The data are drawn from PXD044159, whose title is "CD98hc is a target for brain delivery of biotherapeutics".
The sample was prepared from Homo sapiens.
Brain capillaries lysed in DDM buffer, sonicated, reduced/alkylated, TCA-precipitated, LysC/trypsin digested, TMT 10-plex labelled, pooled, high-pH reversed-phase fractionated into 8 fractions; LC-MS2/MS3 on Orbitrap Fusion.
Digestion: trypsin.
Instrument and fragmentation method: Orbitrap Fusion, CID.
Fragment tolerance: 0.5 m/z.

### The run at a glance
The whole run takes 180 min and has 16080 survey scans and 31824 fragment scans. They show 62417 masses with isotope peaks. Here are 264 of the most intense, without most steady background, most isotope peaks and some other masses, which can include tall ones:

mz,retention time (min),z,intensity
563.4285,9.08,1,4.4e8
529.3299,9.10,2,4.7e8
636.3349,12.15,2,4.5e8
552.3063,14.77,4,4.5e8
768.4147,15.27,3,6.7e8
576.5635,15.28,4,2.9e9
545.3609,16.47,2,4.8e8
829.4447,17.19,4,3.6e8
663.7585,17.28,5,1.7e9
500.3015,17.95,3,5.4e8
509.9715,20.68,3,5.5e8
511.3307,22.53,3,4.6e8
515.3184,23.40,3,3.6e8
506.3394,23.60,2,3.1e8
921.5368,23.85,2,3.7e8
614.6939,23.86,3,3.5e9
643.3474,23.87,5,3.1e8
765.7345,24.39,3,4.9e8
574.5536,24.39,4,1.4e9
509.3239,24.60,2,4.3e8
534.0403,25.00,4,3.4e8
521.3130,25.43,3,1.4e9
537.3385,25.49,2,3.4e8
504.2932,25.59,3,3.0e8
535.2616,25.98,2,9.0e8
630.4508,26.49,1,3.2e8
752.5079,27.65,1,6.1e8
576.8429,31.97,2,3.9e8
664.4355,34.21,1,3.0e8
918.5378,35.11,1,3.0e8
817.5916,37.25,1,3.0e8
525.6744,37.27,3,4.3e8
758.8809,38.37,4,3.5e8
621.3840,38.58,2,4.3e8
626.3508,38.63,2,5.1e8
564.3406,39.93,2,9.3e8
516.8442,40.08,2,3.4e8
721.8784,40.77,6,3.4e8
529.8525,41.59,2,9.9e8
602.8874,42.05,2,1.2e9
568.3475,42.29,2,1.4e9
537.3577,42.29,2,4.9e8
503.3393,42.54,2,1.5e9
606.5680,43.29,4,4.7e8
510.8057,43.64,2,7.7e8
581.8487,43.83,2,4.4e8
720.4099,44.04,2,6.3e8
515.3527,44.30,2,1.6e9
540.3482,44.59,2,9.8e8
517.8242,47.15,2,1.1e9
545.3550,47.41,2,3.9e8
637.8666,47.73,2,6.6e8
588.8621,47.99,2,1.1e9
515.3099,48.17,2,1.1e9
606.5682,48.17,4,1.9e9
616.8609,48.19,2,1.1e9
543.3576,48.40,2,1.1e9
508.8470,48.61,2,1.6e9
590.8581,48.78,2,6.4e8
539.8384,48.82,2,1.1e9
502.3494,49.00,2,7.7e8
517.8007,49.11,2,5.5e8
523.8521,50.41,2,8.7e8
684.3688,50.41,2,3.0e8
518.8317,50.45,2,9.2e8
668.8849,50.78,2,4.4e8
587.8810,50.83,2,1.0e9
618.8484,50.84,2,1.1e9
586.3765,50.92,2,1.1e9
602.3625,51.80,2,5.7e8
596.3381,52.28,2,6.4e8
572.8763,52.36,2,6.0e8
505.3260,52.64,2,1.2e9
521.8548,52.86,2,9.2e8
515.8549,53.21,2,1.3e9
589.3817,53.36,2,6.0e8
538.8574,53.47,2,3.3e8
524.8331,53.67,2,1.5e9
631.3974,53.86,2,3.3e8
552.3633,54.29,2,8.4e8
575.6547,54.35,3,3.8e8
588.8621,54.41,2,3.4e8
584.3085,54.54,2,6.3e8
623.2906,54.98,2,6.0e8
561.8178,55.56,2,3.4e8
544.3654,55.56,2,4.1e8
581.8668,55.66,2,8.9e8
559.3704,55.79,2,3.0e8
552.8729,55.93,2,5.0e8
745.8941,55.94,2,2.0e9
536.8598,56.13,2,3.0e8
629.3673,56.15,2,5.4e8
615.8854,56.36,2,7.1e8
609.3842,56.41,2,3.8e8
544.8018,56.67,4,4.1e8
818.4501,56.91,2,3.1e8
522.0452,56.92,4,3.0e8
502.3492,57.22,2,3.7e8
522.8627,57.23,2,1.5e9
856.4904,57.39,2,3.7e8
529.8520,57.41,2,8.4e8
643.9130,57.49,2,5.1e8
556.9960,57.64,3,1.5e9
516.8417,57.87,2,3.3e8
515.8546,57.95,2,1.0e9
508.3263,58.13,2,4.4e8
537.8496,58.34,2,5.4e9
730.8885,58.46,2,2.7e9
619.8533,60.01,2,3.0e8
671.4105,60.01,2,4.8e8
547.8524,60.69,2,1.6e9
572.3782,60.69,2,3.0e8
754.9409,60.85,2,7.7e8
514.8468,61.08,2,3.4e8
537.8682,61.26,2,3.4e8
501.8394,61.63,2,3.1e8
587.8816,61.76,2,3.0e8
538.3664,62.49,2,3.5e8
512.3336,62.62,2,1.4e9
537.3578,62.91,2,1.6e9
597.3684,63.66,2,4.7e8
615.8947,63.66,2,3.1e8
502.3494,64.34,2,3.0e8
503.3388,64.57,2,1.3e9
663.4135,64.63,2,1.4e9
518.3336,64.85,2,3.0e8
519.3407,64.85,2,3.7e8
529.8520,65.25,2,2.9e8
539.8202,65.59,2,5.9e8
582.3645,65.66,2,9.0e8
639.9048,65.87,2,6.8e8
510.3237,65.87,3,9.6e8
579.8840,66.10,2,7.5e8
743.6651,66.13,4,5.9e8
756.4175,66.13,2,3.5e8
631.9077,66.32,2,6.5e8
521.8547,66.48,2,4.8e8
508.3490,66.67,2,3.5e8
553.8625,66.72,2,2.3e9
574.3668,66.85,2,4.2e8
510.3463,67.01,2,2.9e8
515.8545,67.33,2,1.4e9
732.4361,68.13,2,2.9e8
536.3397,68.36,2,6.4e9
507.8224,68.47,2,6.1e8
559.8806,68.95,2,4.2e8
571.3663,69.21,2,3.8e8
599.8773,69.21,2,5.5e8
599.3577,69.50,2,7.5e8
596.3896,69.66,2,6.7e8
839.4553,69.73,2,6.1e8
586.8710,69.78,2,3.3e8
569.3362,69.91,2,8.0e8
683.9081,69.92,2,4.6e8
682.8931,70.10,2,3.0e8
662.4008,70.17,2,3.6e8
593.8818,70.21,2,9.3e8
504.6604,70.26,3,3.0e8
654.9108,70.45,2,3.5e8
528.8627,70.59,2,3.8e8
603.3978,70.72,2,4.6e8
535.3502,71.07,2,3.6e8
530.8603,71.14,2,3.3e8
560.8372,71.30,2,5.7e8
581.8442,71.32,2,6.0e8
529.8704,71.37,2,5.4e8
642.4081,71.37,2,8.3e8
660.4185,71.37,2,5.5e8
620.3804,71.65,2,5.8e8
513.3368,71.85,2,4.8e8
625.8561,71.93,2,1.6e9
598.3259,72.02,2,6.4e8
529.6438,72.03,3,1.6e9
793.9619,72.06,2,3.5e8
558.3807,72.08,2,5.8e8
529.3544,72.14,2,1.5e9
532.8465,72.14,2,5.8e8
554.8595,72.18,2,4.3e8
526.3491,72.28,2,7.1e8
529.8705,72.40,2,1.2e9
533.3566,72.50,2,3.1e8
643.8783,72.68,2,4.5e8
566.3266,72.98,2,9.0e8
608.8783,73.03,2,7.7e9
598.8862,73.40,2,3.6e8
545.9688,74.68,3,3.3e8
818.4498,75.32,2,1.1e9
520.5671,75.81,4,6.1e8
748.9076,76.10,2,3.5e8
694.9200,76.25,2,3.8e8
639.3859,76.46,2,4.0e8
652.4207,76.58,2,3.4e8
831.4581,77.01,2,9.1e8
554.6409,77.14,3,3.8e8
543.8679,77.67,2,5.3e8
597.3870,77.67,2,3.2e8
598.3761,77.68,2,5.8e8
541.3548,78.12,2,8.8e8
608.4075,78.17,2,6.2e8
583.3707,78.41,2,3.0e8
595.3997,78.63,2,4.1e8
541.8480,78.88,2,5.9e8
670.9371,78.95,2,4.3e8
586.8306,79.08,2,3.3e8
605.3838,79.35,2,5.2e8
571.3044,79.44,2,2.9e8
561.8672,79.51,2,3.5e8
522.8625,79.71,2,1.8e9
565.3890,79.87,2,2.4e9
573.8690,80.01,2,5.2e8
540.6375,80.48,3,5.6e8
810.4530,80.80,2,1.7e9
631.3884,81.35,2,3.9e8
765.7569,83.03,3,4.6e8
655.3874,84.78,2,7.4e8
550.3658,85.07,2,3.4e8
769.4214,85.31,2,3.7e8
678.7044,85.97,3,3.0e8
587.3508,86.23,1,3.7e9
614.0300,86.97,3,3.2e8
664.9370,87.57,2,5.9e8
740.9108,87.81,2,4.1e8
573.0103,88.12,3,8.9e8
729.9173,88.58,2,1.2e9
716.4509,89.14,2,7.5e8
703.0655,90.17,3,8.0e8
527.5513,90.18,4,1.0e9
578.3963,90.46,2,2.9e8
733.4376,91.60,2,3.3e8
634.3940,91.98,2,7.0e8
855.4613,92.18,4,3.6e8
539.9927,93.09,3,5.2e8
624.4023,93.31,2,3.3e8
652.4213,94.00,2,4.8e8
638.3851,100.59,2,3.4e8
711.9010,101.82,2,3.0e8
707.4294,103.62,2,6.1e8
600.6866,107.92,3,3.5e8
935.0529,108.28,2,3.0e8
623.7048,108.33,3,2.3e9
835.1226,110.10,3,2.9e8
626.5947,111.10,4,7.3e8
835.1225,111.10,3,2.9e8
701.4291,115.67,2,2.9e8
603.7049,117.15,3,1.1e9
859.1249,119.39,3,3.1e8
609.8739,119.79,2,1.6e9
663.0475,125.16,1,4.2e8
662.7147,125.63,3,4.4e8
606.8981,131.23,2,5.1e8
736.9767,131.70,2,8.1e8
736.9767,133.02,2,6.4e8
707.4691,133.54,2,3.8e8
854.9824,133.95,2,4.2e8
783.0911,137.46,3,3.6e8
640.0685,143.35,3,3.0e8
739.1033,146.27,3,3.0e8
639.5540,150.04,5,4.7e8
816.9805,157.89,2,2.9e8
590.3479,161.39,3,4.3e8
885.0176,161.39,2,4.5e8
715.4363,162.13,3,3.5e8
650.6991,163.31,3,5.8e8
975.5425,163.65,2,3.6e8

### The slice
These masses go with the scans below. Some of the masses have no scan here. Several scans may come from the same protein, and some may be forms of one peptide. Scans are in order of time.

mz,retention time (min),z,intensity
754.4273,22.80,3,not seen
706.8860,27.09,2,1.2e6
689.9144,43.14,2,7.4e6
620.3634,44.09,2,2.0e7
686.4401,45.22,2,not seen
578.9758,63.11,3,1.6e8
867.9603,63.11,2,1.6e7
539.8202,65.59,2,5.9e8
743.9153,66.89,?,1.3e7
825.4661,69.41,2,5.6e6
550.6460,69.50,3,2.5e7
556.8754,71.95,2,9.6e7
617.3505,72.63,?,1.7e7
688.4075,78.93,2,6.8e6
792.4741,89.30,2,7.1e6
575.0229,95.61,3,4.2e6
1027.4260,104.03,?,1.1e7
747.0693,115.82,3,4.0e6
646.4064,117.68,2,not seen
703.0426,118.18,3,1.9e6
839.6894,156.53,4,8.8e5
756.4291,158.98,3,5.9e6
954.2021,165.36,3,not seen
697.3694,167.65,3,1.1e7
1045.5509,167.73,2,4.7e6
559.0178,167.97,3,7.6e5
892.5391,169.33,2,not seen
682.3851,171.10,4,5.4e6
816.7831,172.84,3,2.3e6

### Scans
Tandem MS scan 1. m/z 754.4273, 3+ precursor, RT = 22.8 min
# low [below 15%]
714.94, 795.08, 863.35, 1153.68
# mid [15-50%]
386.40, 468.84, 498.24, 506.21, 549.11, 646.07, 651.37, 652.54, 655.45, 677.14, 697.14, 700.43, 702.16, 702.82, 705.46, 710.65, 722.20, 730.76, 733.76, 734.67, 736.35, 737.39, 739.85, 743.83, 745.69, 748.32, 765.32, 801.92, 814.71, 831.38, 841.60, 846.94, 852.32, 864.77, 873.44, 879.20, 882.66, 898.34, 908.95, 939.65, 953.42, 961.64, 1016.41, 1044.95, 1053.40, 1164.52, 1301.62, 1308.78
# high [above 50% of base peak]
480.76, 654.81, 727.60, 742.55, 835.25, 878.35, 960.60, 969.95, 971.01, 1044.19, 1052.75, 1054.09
Interpreted peaks:
* 506.21 = y4
* 863.35 = y5
* 960.60 = y6
* 480.76 = y6^2
* 1308.78 = y10
* 654.81 = y10^2
* 705.46 = y11^2
* 882.66 = y15^2
* 939.65 = y17^2
* 498.24 = b4
* 765.32 = b7
* 852.32 = b8
* 953.42 = b9
* 1164.52 = b12
* 1301.62 = b13
* 651.37 = b13^2
* 878.35 = b15^2
* 1044.19 = b18^2
* 961.64 = y6+i
Putative peptide: (+229.16)-PGGGPGLSTPGGHPK(+229.16)PPHR (0.99)
Protein: Splicing factor, proline- and glutamine-rich (SFPQ, P23246)

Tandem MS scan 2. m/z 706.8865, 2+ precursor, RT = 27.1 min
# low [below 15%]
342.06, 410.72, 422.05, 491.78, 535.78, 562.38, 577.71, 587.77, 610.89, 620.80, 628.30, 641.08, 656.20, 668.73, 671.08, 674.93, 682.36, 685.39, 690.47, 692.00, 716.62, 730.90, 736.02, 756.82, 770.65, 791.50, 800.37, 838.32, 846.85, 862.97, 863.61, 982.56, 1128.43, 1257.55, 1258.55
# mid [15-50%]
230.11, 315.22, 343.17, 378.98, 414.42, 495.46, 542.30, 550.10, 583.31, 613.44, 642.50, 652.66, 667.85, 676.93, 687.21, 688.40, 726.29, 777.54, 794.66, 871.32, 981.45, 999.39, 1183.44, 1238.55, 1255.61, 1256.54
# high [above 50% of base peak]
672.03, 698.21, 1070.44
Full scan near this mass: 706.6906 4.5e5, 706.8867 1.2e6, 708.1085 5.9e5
Interpreted peaks:
* 422.05 = y3
* 550.10 = y4
* 687.21 = y5
* 800.37 = y6
* 871.32 = y7
* 999.39 = y8
* 1070.44 = y9
* 535.78 = y9^2
* 343.17 = b1
* 542.30 = b3
* 613.44 = b4
* 726.29 = b5
* 1238.55 = b9
* 315.22 = a1
* 698.21 = precursor-H2O^2
* 688.40 = y5+i
Putative peptide: (+229.16)-LAQALHQC(+57.02)SR (0.99)
Protein: Receptor-interacting serine/threonine-protein kinase 1 (RIPK1, Q13546)

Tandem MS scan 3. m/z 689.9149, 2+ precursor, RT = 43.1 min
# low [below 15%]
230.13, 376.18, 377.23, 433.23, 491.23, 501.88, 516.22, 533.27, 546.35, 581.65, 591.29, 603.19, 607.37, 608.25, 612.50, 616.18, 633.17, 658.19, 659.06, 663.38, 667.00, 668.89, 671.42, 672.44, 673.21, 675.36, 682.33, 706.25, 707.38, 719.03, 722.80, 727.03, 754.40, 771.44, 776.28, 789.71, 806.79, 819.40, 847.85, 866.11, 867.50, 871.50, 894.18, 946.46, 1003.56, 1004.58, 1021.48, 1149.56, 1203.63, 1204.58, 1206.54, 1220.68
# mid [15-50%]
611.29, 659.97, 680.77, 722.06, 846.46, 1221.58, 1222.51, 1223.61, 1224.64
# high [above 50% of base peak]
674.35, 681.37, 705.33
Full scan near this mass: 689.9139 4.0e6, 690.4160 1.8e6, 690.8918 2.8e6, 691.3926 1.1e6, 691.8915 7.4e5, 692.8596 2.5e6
Interpreted peaks:
* 376.18 = y1
* 433.23 = y2
* 546.35 = y3
* 674.35 = y5
* 846.46 = y7
* 501.88 = y8^2
* 533.27 = b2
* 705.33 = b4
* 776.28 = b5
* 946.46 = b7
* 1003.56 = b8
* 771.44 = y6-H2O
* 516.22 = b2-NH3
* 680.77 = precursor-H2O^2
* 675.36 = y5+i
* 706.25 = b4+i
Putative peptide: (+229.16)-FRGDAGLGK(+229.16) (0.99)
Protein: Gamma-interferon-inducible protein 16 (IFI16, Q16666)

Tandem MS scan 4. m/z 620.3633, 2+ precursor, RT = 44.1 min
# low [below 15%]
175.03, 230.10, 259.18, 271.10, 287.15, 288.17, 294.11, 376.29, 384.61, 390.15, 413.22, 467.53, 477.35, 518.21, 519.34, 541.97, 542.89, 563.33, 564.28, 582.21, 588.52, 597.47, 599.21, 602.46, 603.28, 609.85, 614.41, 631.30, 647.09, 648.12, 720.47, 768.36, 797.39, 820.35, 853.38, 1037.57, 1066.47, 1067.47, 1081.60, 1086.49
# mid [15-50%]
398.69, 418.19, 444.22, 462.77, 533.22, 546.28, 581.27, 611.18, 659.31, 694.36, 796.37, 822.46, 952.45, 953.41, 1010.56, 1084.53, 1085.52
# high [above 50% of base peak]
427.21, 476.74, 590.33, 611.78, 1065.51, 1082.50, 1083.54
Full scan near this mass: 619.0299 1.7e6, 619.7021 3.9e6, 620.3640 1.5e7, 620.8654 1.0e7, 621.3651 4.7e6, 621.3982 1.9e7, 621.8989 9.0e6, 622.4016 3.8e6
Interpreted peaks:
* 175.03 = y1
* 288.17 = y2
* 444.22 = y4
* 581.27 = y5
* 694.36 = y6
* 822.46 = y7
* 477.35 = y8^2
* 287.15 = b1
* 418.19 = b2
* 546.28 = b3
* 659.31 = b4
* 796.37 = b5
* 398.69 = b5^2
* 853.38 = b6
* 952.45 = b7
* 476.74 = b7^2
* 1065.51 = b8
* 533.22 = b8^2
* 271.10 = y2-NH3
* 563.33 = y5-H2O
* 259.18 = a1
* 390.15 = a2
* 518.21 = a3
* 631.30 = a4
* 768.36 = a5
* 1037.57 = a8
* 427.21 = b6^2 or y4-NH3
* 611.78 = precursor-H2O^2
* 582.21 = y5+i
* 797.39 = b5+i
* 1066.47 = b8+i
Putative peptide: (+229.16)-GMQLHGVLR (0.99)
Protein: Extended synaptotagmin-1 (ESYT1, Q9BSJ8)

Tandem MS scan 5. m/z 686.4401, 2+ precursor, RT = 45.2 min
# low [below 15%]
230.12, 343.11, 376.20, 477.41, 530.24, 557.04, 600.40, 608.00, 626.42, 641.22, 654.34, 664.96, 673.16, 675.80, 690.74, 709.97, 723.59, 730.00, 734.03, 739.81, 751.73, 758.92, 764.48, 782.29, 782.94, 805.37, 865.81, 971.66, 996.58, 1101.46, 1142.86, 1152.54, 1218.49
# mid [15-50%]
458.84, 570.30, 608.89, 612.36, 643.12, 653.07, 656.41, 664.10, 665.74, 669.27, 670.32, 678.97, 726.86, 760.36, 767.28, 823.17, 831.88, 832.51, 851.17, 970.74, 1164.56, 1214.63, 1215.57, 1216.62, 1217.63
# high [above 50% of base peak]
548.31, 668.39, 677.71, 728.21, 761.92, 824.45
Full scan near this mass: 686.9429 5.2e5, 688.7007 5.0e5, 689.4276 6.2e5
Interpreted peaks:
* 376.20 = y1
* 477.41 = y2
* 548.31 = y3
* 760.36 = y5
* 458.84 = y6^2
* 343.11 = b1
* 612.36 = b3
* 824.45 = b5
* 996.58 = b7
* 530.24 = y3-H2O
* 677.71 = precursor-H2O^2
Putative peptide: (+229.16)-ILRPDATK(+229.16) (0.99)
Protein: Epithelial discoidin domain-containing receptor 1 (DDR1, Q08345)

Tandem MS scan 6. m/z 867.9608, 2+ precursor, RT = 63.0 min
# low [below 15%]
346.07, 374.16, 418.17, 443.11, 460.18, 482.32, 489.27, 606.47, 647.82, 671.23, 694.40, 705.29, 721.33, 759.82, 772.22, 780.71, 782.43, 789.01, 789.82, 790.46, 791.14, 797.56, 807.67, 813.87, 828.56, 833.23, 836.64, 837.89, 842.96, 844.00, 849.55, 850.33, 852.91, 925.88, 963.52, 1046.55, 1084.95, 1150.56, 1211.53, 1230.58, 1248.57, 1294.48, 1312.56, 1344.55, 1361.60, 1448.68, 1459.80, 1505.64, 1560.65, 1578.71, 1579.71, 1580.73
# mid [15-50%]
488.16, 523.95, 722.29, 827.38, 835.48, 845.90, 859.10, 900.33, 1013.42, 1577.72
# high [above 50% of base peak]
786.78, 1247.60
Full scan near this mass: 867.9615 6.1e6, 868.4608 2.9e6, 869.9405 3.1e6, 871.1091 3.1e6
Interpreted peaks:
* 671.23 = y5
* 772.22 = y6
* 900.33 = y7
* 1013.42 = y8
* 1150.56 = y9
* 1247.60 = y10
* 1361.60 = y11
* 1448.68 = y12
* 374.16 = b2
* 488.16 = b3
* 722.29 = b5
* 835.48 = b6
* 963.52 = b7
* 1211.53 = b9
* 1312.56 = b10
* 1459.80 = b11
* 1560.65 = b12
* 1230.58 = y10-NH3
* 1344.55 = y11-NH3
* 705.29 = b5-NH3
* 1046.55 = b8-H2O
* 1294.48 = b10-H2O
* 346.07 = a2
* 460.18 = a3
* 694.40 = a5
* 523.95 = y4 or b8-H2O^2
* 859.10 = precursor-H2O^2
* 489.27 = b3+i
* 836.64 = b6+i
* 1248.57 = y10+i
Putative peptide: (+229.16)-GSNPHLQTFTFTR (0.99)
Protein: Extended synaptotagmin-1 (ESYT1, Q9BSJ8)

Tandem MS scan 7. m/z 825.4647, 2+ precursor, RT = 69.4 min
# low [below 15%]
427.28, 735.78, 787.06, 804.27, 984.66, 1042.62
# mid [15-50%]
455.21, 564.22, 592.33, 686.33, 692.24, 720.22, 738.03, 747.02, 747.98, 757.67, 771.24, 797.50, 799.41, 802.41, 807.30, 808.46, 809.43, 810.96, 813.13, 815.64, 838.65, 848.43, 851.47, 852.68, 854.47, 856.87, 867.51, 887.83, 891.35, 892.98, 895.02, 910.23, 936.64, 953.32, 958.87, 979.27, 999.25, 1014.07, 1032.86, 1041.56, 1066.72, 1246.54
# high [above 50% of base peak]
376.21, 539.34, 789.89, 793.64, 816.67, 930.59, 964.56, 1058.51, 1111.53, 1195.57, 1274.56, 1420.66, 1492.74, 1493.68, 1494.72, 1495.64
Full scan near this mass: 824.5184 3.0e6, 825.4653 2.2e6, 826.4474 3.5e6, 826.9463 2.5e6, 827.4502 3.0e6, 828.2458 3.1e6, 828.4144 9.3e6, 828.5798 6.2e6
Interpreted peaks:
* 376.21 = y1
* 539.34 = y2
* 686.33 = y3
* 799.41 = y4
* 930.59 = y5
* 1058.51 = y6
* 1195.57 = y7
* 455.21 = b2
* 592.33 = b3
* 720.22 = b4
* 851.47 = b5
* 964.56 = b6
* 1111.53 = b7
* 1274.56 = b8
* 427.28 = a2
* 564.22 = a3
* 1246.54 = a8
* 816.67 = precursor-H2O^2
Putative peptide: (+229.16)-PQHQMLFYK(+229.16) (0.99)
Protein: Platelet endothelial cell adhesion molecule (PECAM1, P16284)

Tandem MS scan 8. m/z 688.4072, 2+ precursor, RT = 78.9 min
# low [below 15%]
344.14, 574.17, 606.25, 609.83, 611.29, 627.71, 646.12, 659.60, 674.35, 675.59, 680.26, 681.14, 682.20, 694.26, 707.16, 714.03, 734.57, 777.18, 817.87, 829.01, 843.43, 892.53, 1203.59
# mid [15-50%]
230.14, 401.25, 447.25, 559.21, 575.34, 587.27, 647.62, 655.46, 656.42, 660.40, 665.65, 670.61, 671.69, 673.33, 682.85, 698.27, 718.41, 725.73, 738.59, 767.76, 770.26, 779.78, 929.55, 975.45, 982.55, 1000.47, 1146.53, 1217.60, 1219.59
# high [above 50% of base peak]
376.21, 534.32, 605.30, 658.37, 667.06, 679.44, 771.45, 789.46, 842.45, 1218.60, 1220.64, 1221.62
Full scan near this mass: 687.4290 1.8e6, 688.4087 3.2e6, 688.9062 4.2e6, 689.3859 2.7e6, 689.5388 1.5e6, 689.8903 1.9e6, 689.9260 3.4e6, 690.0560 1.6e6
Interpreted peaks:
* 376.21 = y1
* 447.25 = y2
* 534.32 = y3
* 605.30 = y4
* 718.41 = y5
* 789.46 = y6
* 975.45 = y7
* 344.14 = b2
* 401.25 = b3
* 587.27 = b4
* 658.37 = b5
* 771.45 = b6
* 842.45 = b7
* 929.55 = b8
* 1000.47 = b9
* 982.55 = b9-H2O
* 559.21 = a4
* 679.44 = precursor-H2O^2
* 606.25 = y4+i
* 843.43 = b7+i
Putative peptide: (+229.16)-GGGWALASAK(+229.16) (0.99)
Protein: Neutral cholesterol ester hydrolase 1 (NCEH1, Q6PIU2)

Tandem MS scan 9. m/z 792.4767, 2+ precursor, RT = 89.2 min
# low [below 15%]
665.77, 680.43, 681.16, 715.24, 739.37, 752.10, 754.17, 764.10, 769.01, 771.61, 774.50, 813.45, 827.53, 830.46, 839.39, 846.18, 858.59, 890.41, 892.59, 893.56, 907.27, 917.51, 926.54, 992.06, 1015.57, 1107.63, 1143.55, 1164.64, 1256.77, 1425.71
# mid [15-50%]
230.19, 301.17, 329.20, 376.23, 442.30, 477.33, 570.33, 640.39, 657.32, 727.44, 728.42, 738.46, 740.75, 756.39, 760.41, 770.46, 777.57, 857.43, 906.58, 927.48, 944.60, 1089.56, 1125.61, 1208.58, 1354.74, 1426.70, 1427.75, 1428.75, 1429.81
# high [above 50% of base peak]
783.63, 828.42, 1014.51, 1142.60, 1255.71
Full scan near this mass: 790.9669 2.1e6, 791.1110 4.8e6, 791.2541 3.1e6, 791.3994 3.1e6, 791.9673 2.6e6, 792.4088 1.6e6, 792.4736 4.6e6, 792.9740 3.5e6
Interpreted peaks:
* 376.23 = y1
* 477.33 = y2
* 640.39 = y3
* 727.44 = y4
* 828.42 = y5
* 927.48 = y6
* 1014.51 = y7
* 1142.60 = y8
* 1255.71 = y9
* 329.20 = b1
* 442.30 = b2
* 570.33 = b3
* 657.32 = b4
* 756.39 = b5
* 857.43 = b6
* 944.60 = b7
* 1107.63 = b8
* 1208.58 = b9
* 1125.61 = y8-NH3
* 738.46 = b5-H2O
* 839.39 = b6-H2O
* 926.54 = b7-H2O
* 1089.56 = b8-H2O
* 301.17 = a1
* 783.63 = precursor-H2O^2
* 728.42 = y4+i
* 858.59 = b6+i
* 1015.57 = y7+i
* 1143.55 = y8+i
* 1256.77 = y9+i
Putative peptide: (+229.16)-VIQSVTSYTK(+229.16) (0.99)
Protein: Auxilin (DNAJC6, O75061)

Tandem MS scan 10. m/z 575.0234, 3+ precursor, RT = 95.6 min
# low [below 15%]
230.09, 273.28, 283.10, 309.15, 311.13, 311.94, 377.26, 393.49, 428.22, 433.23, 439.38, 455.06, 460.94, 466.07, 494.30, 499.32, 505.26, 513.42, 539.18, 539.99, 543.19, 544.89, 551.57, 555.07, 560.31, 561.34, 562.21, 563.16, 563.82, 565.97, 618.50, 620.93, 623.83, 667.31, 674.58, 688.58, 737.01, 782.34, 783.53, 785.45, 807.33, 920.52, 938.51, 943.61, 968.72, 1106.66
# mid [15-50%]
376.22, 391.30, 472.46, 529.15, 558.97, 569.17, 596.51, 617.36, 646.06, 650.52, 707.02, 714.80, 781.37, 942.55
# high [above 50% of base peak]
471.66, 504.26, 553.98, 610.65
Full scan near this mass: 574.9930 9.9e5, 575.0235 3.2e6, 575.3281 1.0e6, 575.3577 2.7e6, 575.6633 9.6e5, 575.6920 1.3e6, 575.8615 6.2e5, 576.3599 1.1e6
Interpreted peaks:
* 376.22 = y1
* 504.26 = y2
* 617.36 = y3
* 309.15 = y3^2
* 942.55 = y6
* 650.52 = y7^2
* 707.02 = y8^2
* 311.13 = b2
* 781.37 = b4
* 391.30 = b4^2
* 1106.66 = b7
* 553.98 = b7^2
* 610.65 = b8^2
* 674.58 = b9^2
* 544.89 = b7-H2O^2
* 283.10 = a2
* 471.66 = y6^2 or y8^3
* 569.17 = precursor-H2O^3
* 377.26 = y1+i
* 505.26 = y2+i
* 618.50 = y3+i
* 782.34 = b4+i
* 943.61 = y6+i
Putative peptide: YFLK(+229.16)PEVLQK(+229.16) (0.99)
Protein: Neutral cholesterol ester hydrolase 1 (NCEH1, Q6PIU2)

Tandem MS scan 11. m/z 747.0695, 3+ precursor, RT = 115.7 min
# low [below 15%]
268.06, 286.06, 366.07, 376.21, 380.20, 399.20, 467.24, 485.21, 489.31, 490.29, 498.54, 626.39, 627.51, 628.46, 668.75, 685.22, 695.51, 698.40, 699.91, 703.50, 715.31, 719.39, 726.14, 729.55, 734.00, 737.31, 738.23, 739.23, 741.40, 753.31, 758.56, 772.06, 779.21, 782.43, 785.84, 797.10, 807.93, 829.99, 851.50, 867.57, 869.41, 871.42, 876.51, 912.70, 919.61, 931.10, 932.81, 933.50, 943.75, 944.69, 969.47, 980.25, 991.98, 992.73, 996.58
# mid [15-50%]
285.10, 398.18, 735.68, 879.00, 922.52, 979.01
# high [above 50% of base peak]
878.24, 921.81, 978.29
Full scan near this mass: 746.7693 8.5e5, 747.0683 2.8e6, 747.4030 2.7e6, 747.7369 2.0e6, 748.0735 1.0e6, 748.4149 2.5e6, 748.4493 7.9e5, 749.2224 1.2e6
Interpreted peaks:
* 376.21 = y1
* 489.31 = y2
* 626.39 = y3
* 867.57 = y5
* 628.46 = y9^2
* 878.24 = y14^2
* 921.81 = y15^2
* 978.29 = y16^2
* 698.40 = y17^3
* 285.10 = b2
* 398.18 = b3
* 485.21 = b4
* 871.42 = b8
* 932.81 = b17^2
* 380.20 = b3-H2O
* 467.24 = b4-H2O
* 399.20 = b3+i
* 627.51 = y3+i
Putative peptide: FHISPTGMIMEGAQLHIK(+229.16) (0.99)
Protein: Platelet endothelial cell adhesion molecule (PECAM1, P16284)

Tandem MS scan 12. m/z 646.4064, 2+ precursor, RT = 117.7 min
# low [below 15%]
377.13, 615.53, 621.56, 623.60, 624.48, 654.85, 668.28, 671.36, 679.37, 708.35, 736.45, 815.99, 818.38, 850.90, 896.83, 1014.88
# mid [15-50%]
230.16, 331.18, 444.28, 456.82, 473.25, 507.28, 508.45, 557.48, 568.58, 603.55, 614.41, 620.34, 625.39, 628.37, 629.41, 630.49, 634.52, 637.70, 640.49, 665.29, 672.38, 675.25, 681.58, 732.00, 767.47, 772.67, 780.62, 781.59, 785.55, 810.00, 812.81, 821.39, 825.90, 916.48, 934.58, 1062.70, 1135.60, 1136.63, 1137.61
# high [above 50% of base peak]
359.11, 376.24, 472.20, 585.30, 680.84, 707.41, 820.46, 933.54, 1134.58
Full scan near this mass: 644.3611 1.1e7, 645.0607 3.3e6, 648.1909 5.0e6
Interpreted peaks:
* 376.24 = y1
* 507.28 = y2
* 620.34 = y3
* 707.41 = y4
* 820.46 = y5
* 933.54 = y6
* 359.11 = b1
* 472.20 = b2
* 585.30 = b3
* 672.38 = b4
* 785.55 = b5
* 916.48 = b6
* 767.47 = b5-H2O
* 331.18 = a1
* 444.28 = a2
* 637.70 = precursor-H2O^2
* 377.13 = y1+i
* 473.25 = b2+i
* 508.45 = y2+i
* 708.35 = y4+i
* 821.39 = y5+i
* 934.58 = y6+i
Putative peptide: (+229.16)-EIISLMK(+229.16) (0.99)
Protein: Receptor-interacting serine/threonine-protein kinase 1 (RIPK1, Q13546)

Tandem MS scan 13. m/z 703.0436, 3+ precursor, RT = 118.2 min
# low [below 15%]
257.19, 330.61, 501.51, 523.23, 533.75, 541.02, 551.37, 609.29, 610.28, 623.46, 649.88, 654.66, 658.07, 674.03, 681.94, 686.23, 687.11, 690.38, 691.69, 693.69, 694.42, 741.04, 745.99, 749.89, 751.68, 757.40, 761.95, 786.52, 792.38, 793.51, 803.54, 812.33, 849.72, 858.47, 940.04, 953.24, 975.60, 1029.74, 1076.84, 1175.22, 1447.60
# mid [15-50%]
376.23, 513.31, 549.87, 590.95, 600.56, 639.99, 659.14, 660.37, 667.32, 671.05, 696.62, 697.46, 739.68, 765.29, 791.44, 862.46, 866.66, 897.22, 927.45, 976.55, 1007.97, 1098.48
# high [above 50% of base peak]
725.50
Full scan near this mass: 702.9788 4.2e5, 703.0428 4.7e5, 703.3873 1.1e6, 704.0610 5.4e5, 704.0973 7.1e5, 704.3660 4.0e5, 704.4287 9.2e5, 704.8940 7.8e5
Interpreted peaks:
* 376.23 = y1
* 513.31 = y2
* 257.19 = y2^2
* 660.37 = y3
* 791.44 = y4
* 862.46 = y5
* 533.75 = y7^2
* 590.95 = y8^2
* 812.33 = b6
* 927.45 = b7
* 1098.48 = b9
* 549.87 = b9^2
* 623.46 = b10^2
* 659.14 = b11^2
* 1447.60 = b12
* 866.66 = b14^2
* 649.88 = b11-H2O^2
* 792.38 = y4+i
Putative peptide: (+229.16)-LGQNGLDNGFAMFHK(+229.16) (0.99)
Protein: Peroxisomal acyl-coenzyme A oxidase 3 (ACOX3, O15254)

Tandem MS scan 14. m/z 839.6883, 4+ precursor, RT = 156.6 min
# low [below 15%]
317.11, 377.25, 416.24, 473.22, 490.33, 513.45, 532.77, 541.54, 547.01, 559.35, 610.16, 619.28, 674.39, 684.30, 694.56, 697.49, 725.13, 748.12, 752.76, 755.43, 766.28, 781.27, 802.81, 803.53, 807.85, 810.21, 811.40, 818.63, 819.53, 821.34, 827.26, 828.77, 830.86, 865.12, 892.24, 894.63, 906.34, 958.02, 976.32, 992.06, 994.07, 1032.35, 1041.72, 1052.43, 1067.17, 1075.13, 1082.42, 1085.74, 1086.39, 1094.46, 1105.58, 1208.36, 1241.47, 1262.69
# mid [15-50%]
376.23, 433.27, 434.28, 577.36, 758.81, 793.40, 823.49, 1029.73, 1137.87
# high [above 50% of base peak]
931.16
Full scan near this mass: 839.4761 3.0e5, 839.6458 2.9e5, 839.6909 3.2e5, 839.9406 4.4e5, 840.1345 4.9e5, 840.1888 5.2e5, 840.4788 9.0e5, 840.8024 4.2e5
Interpreted peaks:
* 376.23 = y1
* 513.45 = y2
* 976.32 = y15^2
* 1137.87 = y18^2
* 619.28 = b3
* 766.28 = b4
* 1082.42 = b7
* 802.81 = b12^2
* 992.06 = b15^2
* 1041.72 = b16^2
* 1105.58 = b17^2
Putative peptide: (+229.16)-QNFFSQTPILQALQHVQASC(+57.02)DEAHK(+229.16) (0.99)
Protein: Integrator complex subunit 3 (INTS3, Q68E01)

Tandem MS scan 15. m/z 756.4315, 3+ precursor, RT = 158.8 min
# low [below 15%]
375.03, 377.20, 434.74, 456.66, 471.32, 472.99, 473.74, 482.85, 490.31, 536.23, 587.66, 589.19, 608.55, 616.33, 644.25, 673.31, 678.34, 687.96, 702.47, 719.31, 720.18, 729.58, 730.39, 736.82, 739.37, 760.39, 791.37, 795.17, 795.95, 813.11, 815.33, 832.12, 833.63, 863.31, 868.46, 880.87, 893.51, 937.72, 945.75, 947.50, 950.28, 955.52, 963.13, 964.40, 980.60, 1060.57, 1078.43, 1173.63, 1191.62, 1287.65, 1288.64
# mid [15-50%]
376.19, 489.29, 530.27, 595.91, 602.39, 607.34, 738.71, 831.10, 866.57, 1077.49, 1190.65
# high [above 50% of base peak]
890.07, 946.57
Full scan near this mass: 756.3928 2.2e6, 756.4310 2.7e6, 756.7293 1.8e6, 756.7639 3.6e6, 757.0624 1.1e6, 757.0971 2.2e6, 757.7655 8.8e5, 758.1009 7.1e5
Interpreted peaks:
* 376.19 = y1
* 489.29 = y2
* 602.39 = y3
* 730.39 = y4
* 893.51 = y5
* 980.60 = y6
* 1190.65 = y8
* 595.91 = y8^2
* 719.31 = b4
* 863.31 = b6
* 964.40 = b7
* 1077.49 = b8
* 1287.65 = b10
* 644.25 = b10^2
* 687.96 = b11^2
* 833.63 = b13^2
* 890.07 = b14^2
* 946.57 = b15^2
* 471.32 = y2-H2O
* 1173.63 = y8-NH3
* 530.27 = b8-H2O^2
* 880.87 = b14-H2O^2
* 377.20 = y1+i
* 490.31 = y2+i
* 720.18 = b4+i
* 1078.43 = b8+i
* 1191.62 = y8+i
* 1288.64 = b10+i
Putative peptide: (+229.16)-C(+57.02)ESISGTLPISYQLLK(+229.16) (0.99)
Protein: Platelet endothelial cell adhesion molecule (PECAM1, P16284)

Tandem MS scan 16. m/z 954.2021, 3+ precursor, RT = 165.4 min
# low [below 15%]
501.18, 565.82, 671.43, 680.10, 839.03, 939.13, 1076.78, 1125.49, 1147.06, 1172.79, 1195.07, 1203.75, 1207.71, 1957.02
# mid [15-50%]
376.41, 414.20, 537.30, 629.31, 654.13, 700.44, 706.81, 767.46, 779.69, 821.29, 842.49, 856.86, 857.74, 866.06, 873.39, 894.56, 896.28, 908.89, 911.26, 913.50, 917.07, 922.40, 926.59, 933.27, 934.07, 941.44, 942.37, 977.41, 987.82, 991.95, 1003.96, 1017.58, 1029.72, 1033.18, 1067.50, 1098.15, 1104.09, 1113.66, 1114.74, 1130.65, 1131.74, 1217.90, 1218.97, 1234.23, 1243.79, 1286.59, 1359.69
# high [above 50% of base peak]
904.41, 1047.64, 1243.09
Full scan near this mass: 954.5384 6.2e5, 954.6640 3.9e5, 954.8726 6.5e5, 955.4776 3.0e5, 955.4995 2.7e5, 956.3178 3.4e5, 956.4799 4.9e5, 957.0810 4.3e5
Interpreted peaks:
* 376.41 = y1
* 767.46 = y4
* 904.41 = y5
* 1017.58 = y6
* 1359.69 = y10
* 894.56 = y16^2
* 414.20 = b2
* 629.31 = b4
* 700.44 = b5
* 537.30 = b8^2
* 1286.59 = b11
* 922.40 = b18^2
* 1957.02 = b19
* 1047.64 = b20^2
* 1104.09 = b21^2
* 1243.09 = b23^2
* 913.50 = b18-H2O^2
* 1234.23 = b23-H2O^2
* 565.82 = y7^2 or b9^2
* 866.06 = b17^2 or y15^2
* 1113.66 = y7-NH3 or b9-NH3
* 1130.65 = y7 or b9
Putative peptide: (+229.16)-AISQAPYLGGVGSAGTALLHIYDK(+229.16) (0.99)
Protein: von Willebrand factor A domain-containing protein 2 (VWA2, Q5GFL6)

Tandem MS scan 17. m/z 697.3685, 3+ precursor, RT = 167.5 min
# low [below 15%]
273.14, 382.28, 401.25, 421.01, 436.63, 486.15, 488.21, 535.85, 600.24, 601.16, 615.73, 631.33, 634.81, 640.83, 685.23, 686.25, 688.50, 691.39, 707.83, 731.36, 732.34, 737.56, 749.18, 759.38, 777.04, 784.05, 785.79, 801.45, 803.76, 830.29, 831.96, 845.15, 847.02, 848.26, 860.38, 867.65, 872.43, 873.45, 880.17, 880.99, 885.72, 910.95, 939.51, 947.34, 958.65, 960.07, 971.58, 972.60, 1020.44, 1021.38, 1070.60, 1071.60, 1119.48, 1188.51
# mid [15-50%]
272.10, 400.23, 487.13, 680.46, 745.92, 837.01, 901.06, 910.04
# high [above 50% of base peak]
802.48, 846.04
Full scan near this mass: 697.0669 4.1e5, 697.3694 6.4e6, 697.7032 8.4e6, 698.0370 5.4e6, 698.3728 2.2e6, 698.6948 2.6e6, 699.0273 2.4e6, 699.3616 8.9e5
Interpreted peaks:
* 272.10 = y2
* 400.23 = y3
* 487.13 = y4
* 600.24 = y5
* 731.36 = y6
* 860.38 = y7
* 1020.44 = y8
* 1119.48 = y9
* 631.33 = b4
* 759.38 = b5
* 872.43 = b6
* 971.58 = b7
* 1070.60 = b8
* 535.85 = b8^2
* 615.73 = b9^2
* 680.46 = b10^2
* 745.92 = b11^2
* 802.48 = b12^2
* 846.04 = b13^2
* 910.04 = b14^2
* 382.28 = y3-H2O
* 837.01 = b13-H2O^2
* 901.06 = b14-H2O^2
* 401.25 = y3+i
* 488.21 = y4+i
* 601.16 = y5+i
* 732.34 = y6+i
* 873.45 = b6+i
* 972.60 = b7+i
* 1021.38 = y8+i
* 1071.60 = b8+i
Putative peptide: (+229.16)-SNTVQIVVC(+57.02)EMLSQPR (0.99)
Protein: Platelet endothelial cell adhesion molecule (PECAM1, P16284)

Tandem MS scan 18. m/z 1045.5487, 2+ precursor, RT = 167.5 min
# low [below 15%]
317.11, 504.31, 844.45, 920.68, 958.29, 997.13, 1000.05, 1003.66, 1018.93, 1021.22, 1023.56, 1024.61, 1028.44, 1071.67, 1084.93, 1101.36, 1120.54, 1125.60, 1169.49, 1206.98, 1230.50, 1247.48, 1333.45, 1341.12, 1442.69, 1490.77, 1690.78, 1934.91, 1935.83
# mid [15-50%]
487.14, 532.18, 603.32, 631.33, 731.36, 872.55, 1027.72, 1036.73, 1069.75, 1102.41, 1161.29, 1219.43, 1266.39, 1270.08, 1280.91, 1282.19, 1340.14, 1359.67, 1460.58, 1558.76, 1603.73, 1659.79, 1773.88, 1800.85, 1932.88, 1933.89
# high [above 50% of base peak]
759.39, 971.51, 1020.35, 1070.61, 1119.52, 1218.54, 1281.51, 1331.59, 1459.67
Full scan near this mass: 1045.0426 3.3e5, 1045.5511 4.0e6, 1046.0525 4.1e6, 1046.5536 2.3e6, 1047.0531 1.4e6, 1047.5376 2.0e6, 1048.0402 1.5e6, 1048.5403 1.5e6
Same neutral mass as scan 17, at another charge and at about the same time. Recurring here: that scan's b5, b6, b7, b8, y4, y6, y8 and y9.
Interpreted peaks:
* 487.14 = y4
* 731.36 = y6
* 1020.35 = y8
* 1119.52 = y9
* 1218.54 = y10
* 1331.59 = y11
* 1459.67 = y12
* 1558.76 = y13
* 1659.79 = y14
* 1773.88 = y15
* 317.11 = b1
* 532.18 = b3
* 631.33 = b4
* 759.39 = b5
* 872.55 = b6
* 971.51 = b7
* 1070.61 = b8
* 1230.50 = b9
* 1359.67 = b10
* 1490.77 = b11
* 1603.73 = b12
* 1690.78 = b13
* 1102.41 = y9-NH3
* 1442.69 = y12-NH3
* 1800.85 = b14-H2O
* 504.31 = a3
* 603.32 = a4
* 844.45 = a6
* 1036.73 = precursor-H2O^2
* 1021.22 = y8+i
* 1071.67 = b8+i
* 1120.54 = y9+i
* 1219.43 = y10+i
* 1460.58 = y12+i
Putative peptide: (+229.16)-SNTVQIVVC(+57.02)EMLSQPR (0.99)
Protein: Platelet endothelial cell adhesion molecule (PECAM1, P16284)

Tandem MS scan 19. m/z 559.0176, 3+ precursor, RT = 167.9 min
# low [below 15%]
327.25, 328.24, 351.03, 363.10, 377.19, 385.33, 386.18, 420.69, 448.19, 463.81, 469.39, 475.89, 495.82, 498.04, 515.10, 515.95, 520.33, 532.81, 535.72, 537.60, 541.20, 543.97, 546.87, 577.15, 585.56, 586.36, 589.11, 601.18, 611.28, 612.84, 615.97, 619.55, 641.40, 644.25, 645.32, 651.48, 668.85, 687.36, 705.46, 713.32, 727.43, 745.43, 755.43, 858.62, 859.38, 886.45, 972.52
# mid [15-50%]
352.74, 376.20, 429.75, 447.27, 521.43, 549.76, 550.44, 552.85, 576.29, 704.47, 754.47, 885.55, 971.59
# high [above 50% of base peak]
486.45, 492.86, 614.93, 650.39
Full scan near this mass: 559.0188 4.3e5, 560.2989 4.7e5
Interpreted peaks:
* 376.20 = y1
* 447.27 = y2
* 576.29 = y3
* 704.47 = y4
* 352.74 = y4^2
* 745.43 = b5
* 858.62 = b6
* 429.75 = b6^2
* 971.59 = b7
* 486.45 = b7^2
* 550.44 = b8^2
* 614.93 = b9^2
* 650.39 = b10^2
* 687.36 = y4-NH3
* 727.43 = b5-H2O
* 377.19 = y1+i
* 448.19 = y2+i
* 577.15 = y3+i
* 705.46 = y4+i
* 972.52 = b7+i
Putative peptide: (+229.16)-STILTLIQEAK(+229.16) (0.99)
Protein: PDZ domain-containing protein 2 (PDZD2, O15018)

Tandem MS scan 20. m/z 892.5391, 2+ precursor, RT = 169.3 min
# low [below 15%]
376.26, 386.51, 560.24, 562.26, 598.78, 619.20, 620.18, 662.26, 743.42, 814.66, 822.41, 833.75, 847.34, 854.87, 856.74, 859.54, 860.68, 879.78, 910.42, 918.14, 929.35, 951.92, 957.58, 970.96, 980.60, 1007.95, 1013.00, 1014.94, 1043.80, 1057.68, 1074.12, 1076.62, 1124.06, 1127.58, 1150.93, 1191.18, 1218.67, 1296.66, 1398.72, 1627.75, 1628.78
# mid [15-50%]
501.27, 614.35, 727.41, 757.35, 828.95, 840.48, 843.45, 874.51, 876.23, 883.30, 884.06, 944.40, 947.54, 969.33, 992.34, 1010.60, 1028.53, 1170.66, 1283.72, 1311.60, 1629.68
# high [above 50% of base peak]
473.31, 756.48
Interpreted peaks:
* 376.26 = y1
* 473.31 = y2
* 756.48 = y4
* 843.45 = y5
* 944.40 = y6
* 1057.68 = y7
* 1170.66 = y8
* 1283.72 = y9
* 1398.72 = y10
* 501.27 = b3
* 614.35 = b4
* 727.41 = b5
* 840.48 = b6
* 1028.53 = b8
* 1311.60 = b10
* 822.41 = b6-H2O
* 1010.60 = b8-H2O
* 883.30 = precursor-H2O^2
* 757.35 = y4+i
Putative peptide: (+229.16)-GVDILLTSPWPK(+229.16) (0.99)
Protein: CWF19-like protein 1 (CWF19L1, Q69YN2)

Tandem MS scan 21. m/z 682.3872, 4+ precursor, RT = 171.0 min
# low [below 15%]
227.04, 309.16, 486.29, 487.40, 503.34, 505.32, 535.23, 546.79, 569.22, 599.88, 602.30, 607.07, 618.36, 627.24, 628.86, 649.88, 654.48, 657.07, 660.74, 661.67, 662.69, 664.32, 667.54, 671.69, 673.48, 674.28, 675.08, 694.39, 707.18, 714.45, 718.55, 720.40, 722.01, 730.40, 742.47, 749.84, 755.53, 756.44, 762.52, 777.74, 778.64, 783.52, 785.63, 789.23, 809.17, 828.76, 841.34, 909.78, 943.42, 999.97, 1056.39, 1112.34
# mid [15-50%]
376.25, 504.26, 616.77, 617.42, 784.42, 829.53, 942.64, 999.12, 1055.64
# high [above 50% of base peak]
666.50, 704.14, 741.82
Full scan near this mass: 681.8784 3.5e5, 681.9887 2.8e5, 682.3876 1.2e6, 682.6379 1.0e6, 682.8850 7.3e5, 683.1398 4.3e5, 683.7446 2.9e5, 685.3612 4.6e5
Interpreted peaks:
* 376.25 = y1
* 504.26 = y2
* 617.42 = y3
* 730.40 = y4
* 673.48 = y9^2
* 942.64 = b14^2
* 999.12 = b15^2
* 1055.64 = b16^2
* 486.29 = y2-H2O
* 829.53 = b12^2 or y12^2
* 505.32 = y2+i
* 618.36 = y3+i
Putative peptide: (+229.16)-C(+57.02)TIQVTHLAQEFPEIIIQK(+229.16) (0.98)
Protein: Platelet endothelial cell adhesion molecule (PECAM1, P16284)

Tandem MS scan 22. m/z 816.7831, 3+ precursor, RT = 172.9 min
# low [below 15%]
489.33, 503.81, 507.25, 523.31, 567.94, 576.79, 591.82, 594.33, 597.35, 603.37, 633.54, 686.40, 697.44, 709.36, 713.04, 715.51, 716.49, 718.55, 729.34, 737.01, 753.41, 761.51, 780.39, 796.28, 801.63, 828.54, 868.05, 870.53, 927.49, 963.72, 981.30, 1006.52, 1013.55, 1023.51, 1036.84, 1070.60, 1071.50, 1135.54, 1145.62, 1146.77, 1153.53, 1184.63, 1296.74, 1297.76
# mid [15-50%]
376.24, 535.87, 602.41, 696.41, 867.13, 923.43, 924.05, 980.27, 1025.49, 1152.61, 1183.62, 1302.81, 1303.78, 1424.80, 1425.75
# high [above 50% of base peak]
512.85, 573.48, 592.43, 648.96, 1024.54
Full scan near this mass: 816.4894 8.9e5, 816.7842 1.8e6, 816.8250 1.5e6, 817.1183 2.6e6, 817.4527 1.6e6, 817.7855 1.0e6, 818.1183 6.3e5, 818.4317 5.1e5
Interpreted peaks:
* 376.24 = y1
* 523.31 = y2
* 594.33 = y3
* 709.36 = y4
* 780.39 = y5
* 927.49 = y6
* 1024.54 = y7
* 512.85 = y7^2
* 1152.61 = y8
* 576.79 = y8^2
* 633.54 = y9^2
* 718.55 = y11^2
* 597.35 = b4
* 696.41 = b5
* 753.41 = b6
* 1013.55 = b8
* 1070.60 = b9
* 535.87 = b9^2
* 1183.62 = b10
* 592.43 = b10^2
* 1296.74 = b11
* 648.96 = b11^2
* 1424.80 = b12
* 713.04 = b12^2
* 761.51 = b13^2
* 870.53 = b15^2
* 963.72 = b17^2
* 1036.84 = b18^2
* 1006.52 = y7-H2O
* 1135.54 = y8-NH3
* 697.44 = b5+i
* 1025.49 = y7+i
* 1071.50 = b9+i
* 1153.53 = y8+i
* 1184.63 = b10+i
* 1297.76 = b11+i
* 1425.75 = b12+i
Putative peptide: (+229.16)-GPNVVGPYGLLQPFADAM(+15.99)K(+229.16) (0.99)
Protein: NADH-ubiquinone oxidoreductase chain 1 (MT-ND1, P03886)

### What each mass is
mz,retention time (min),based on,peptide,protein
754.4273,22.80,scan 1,(+229.16)-PGGGPGLSTPGGHPK(+229.16)PPHR,SFPQ
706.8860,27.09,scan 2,(+229.16)-LAQALHQC(+57.02)SR,RIPK1
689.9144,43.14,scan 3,(+229.16)-FRGDAGLGK(+229.16),IFI16
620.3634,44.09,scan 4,(+229.16)-GMQLHGVLR,ESYT1
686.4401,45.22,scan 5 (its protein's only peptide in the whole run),(+229.16)-ILRPDATK(+229.16),DDR1 (rests on one peptide)
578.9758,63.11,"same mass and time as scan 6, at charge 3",(+229.16)-GSNPHLQTFTFTR,ESYT1
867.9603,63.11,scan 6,(+229.16)-GSNPHLQTFTFTR,ESYT1
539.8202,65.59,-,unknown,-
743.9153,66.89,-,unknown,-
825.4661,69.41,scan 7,(+229.16)-PQHQMLFYK(+229.16),PECAM1
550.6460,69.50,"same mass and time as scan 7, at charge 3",(+229.16)-PQHQMLFYK(+229.16),PECAM1
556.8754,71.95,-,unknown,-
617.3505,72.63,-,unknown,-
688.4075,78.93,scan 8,(+229.16)-GGGWALASAK(+229.16),NCEH1
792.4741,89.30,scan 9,(+229.16)-VIQSVTSYTK(+229.16),DNAJC6
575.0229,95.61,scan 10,YFLK(+229.16)PEVLQK(+229.16),NCEH1
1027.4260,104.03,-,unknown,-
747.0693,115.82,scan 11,FHISPTGMIMEGAQLHIK(+229.16),PECAM1
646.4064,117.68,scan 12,(+229.16)-EIISLMK(+229.16),RIPK1
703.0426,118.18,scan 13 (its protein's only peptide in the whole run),(+229.16)-LGQNGLDNGFAMFHK(+229.16),ACOX3 (rests on one peptide)
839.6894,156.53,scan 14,(+229.16)-QNFFSQTPILQALQHVQASC(+57.02)DEAHK(+229.16),INTS3
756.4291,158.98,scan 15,(+229.16)-C(+57.02)ESISGTLPISYQLLK(+229.16),PECAM1
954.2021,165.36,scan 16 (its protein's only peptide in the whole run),(+229.16)-AISQAPYLGGVGSAGTALLHIYDK(+229.16),VWA2 (rests on one peptide)
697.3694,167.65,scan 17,(+229.16)-SNTVQIVVC(+57.02)EMLSQPR,PECAM1
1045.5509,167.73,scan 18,(+229.16)-SNTVQIVVC(+57.02)EMLSQPR,PECAM1
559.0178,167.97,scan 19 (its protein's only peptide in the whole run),(+229.16)-STILTLIQEAK(+229.16),PDZD2 (rests on one peptide)
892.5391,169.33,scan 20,(+229.16)-GVDILLTSPWPK(+229.16),CWF19L1
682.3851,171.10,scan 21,(+229.16)-C(+57.02)TIQVTHLAQEFPEIIIQK(+229.16),PECAM1
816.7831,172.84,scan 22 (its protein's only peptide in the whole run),(+229.16)-GPNVVGPYGLLQPFADAM(+15.99)K(+229.16),MT-ND1 (rests on one peptide)

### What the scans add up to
- Scans 2 and 12: 2 peptides of Receptor-interacting serine/threonine-protein kinase 1 (RIPK1, Q13546). These scans cover residues 259-265 and 649-658 of its 671 residues.
- Scans 4 and 6: 2 peptides of Extended synaptotagmin-1 (ESYT1, Q9BSJ8). These scans cover residues 171-183 and 236-244 of its 1104 residues.
- Scans 7, 11, 15, 17, 18 and 21: 5 peptides of Platelet endothelial cell adhesion molecule (PECAM1, P16284). These scans cover residues 69-77, 238-274, 397-412 and 431-446 of its 738 residues.
- Scans 8 and 10: 2 peptides of Neutral cholesterol ester hydrolase 1 (NCEH1, Q6PIU2). These scans cover residues 114-123 and 168-177 of its 408 residues.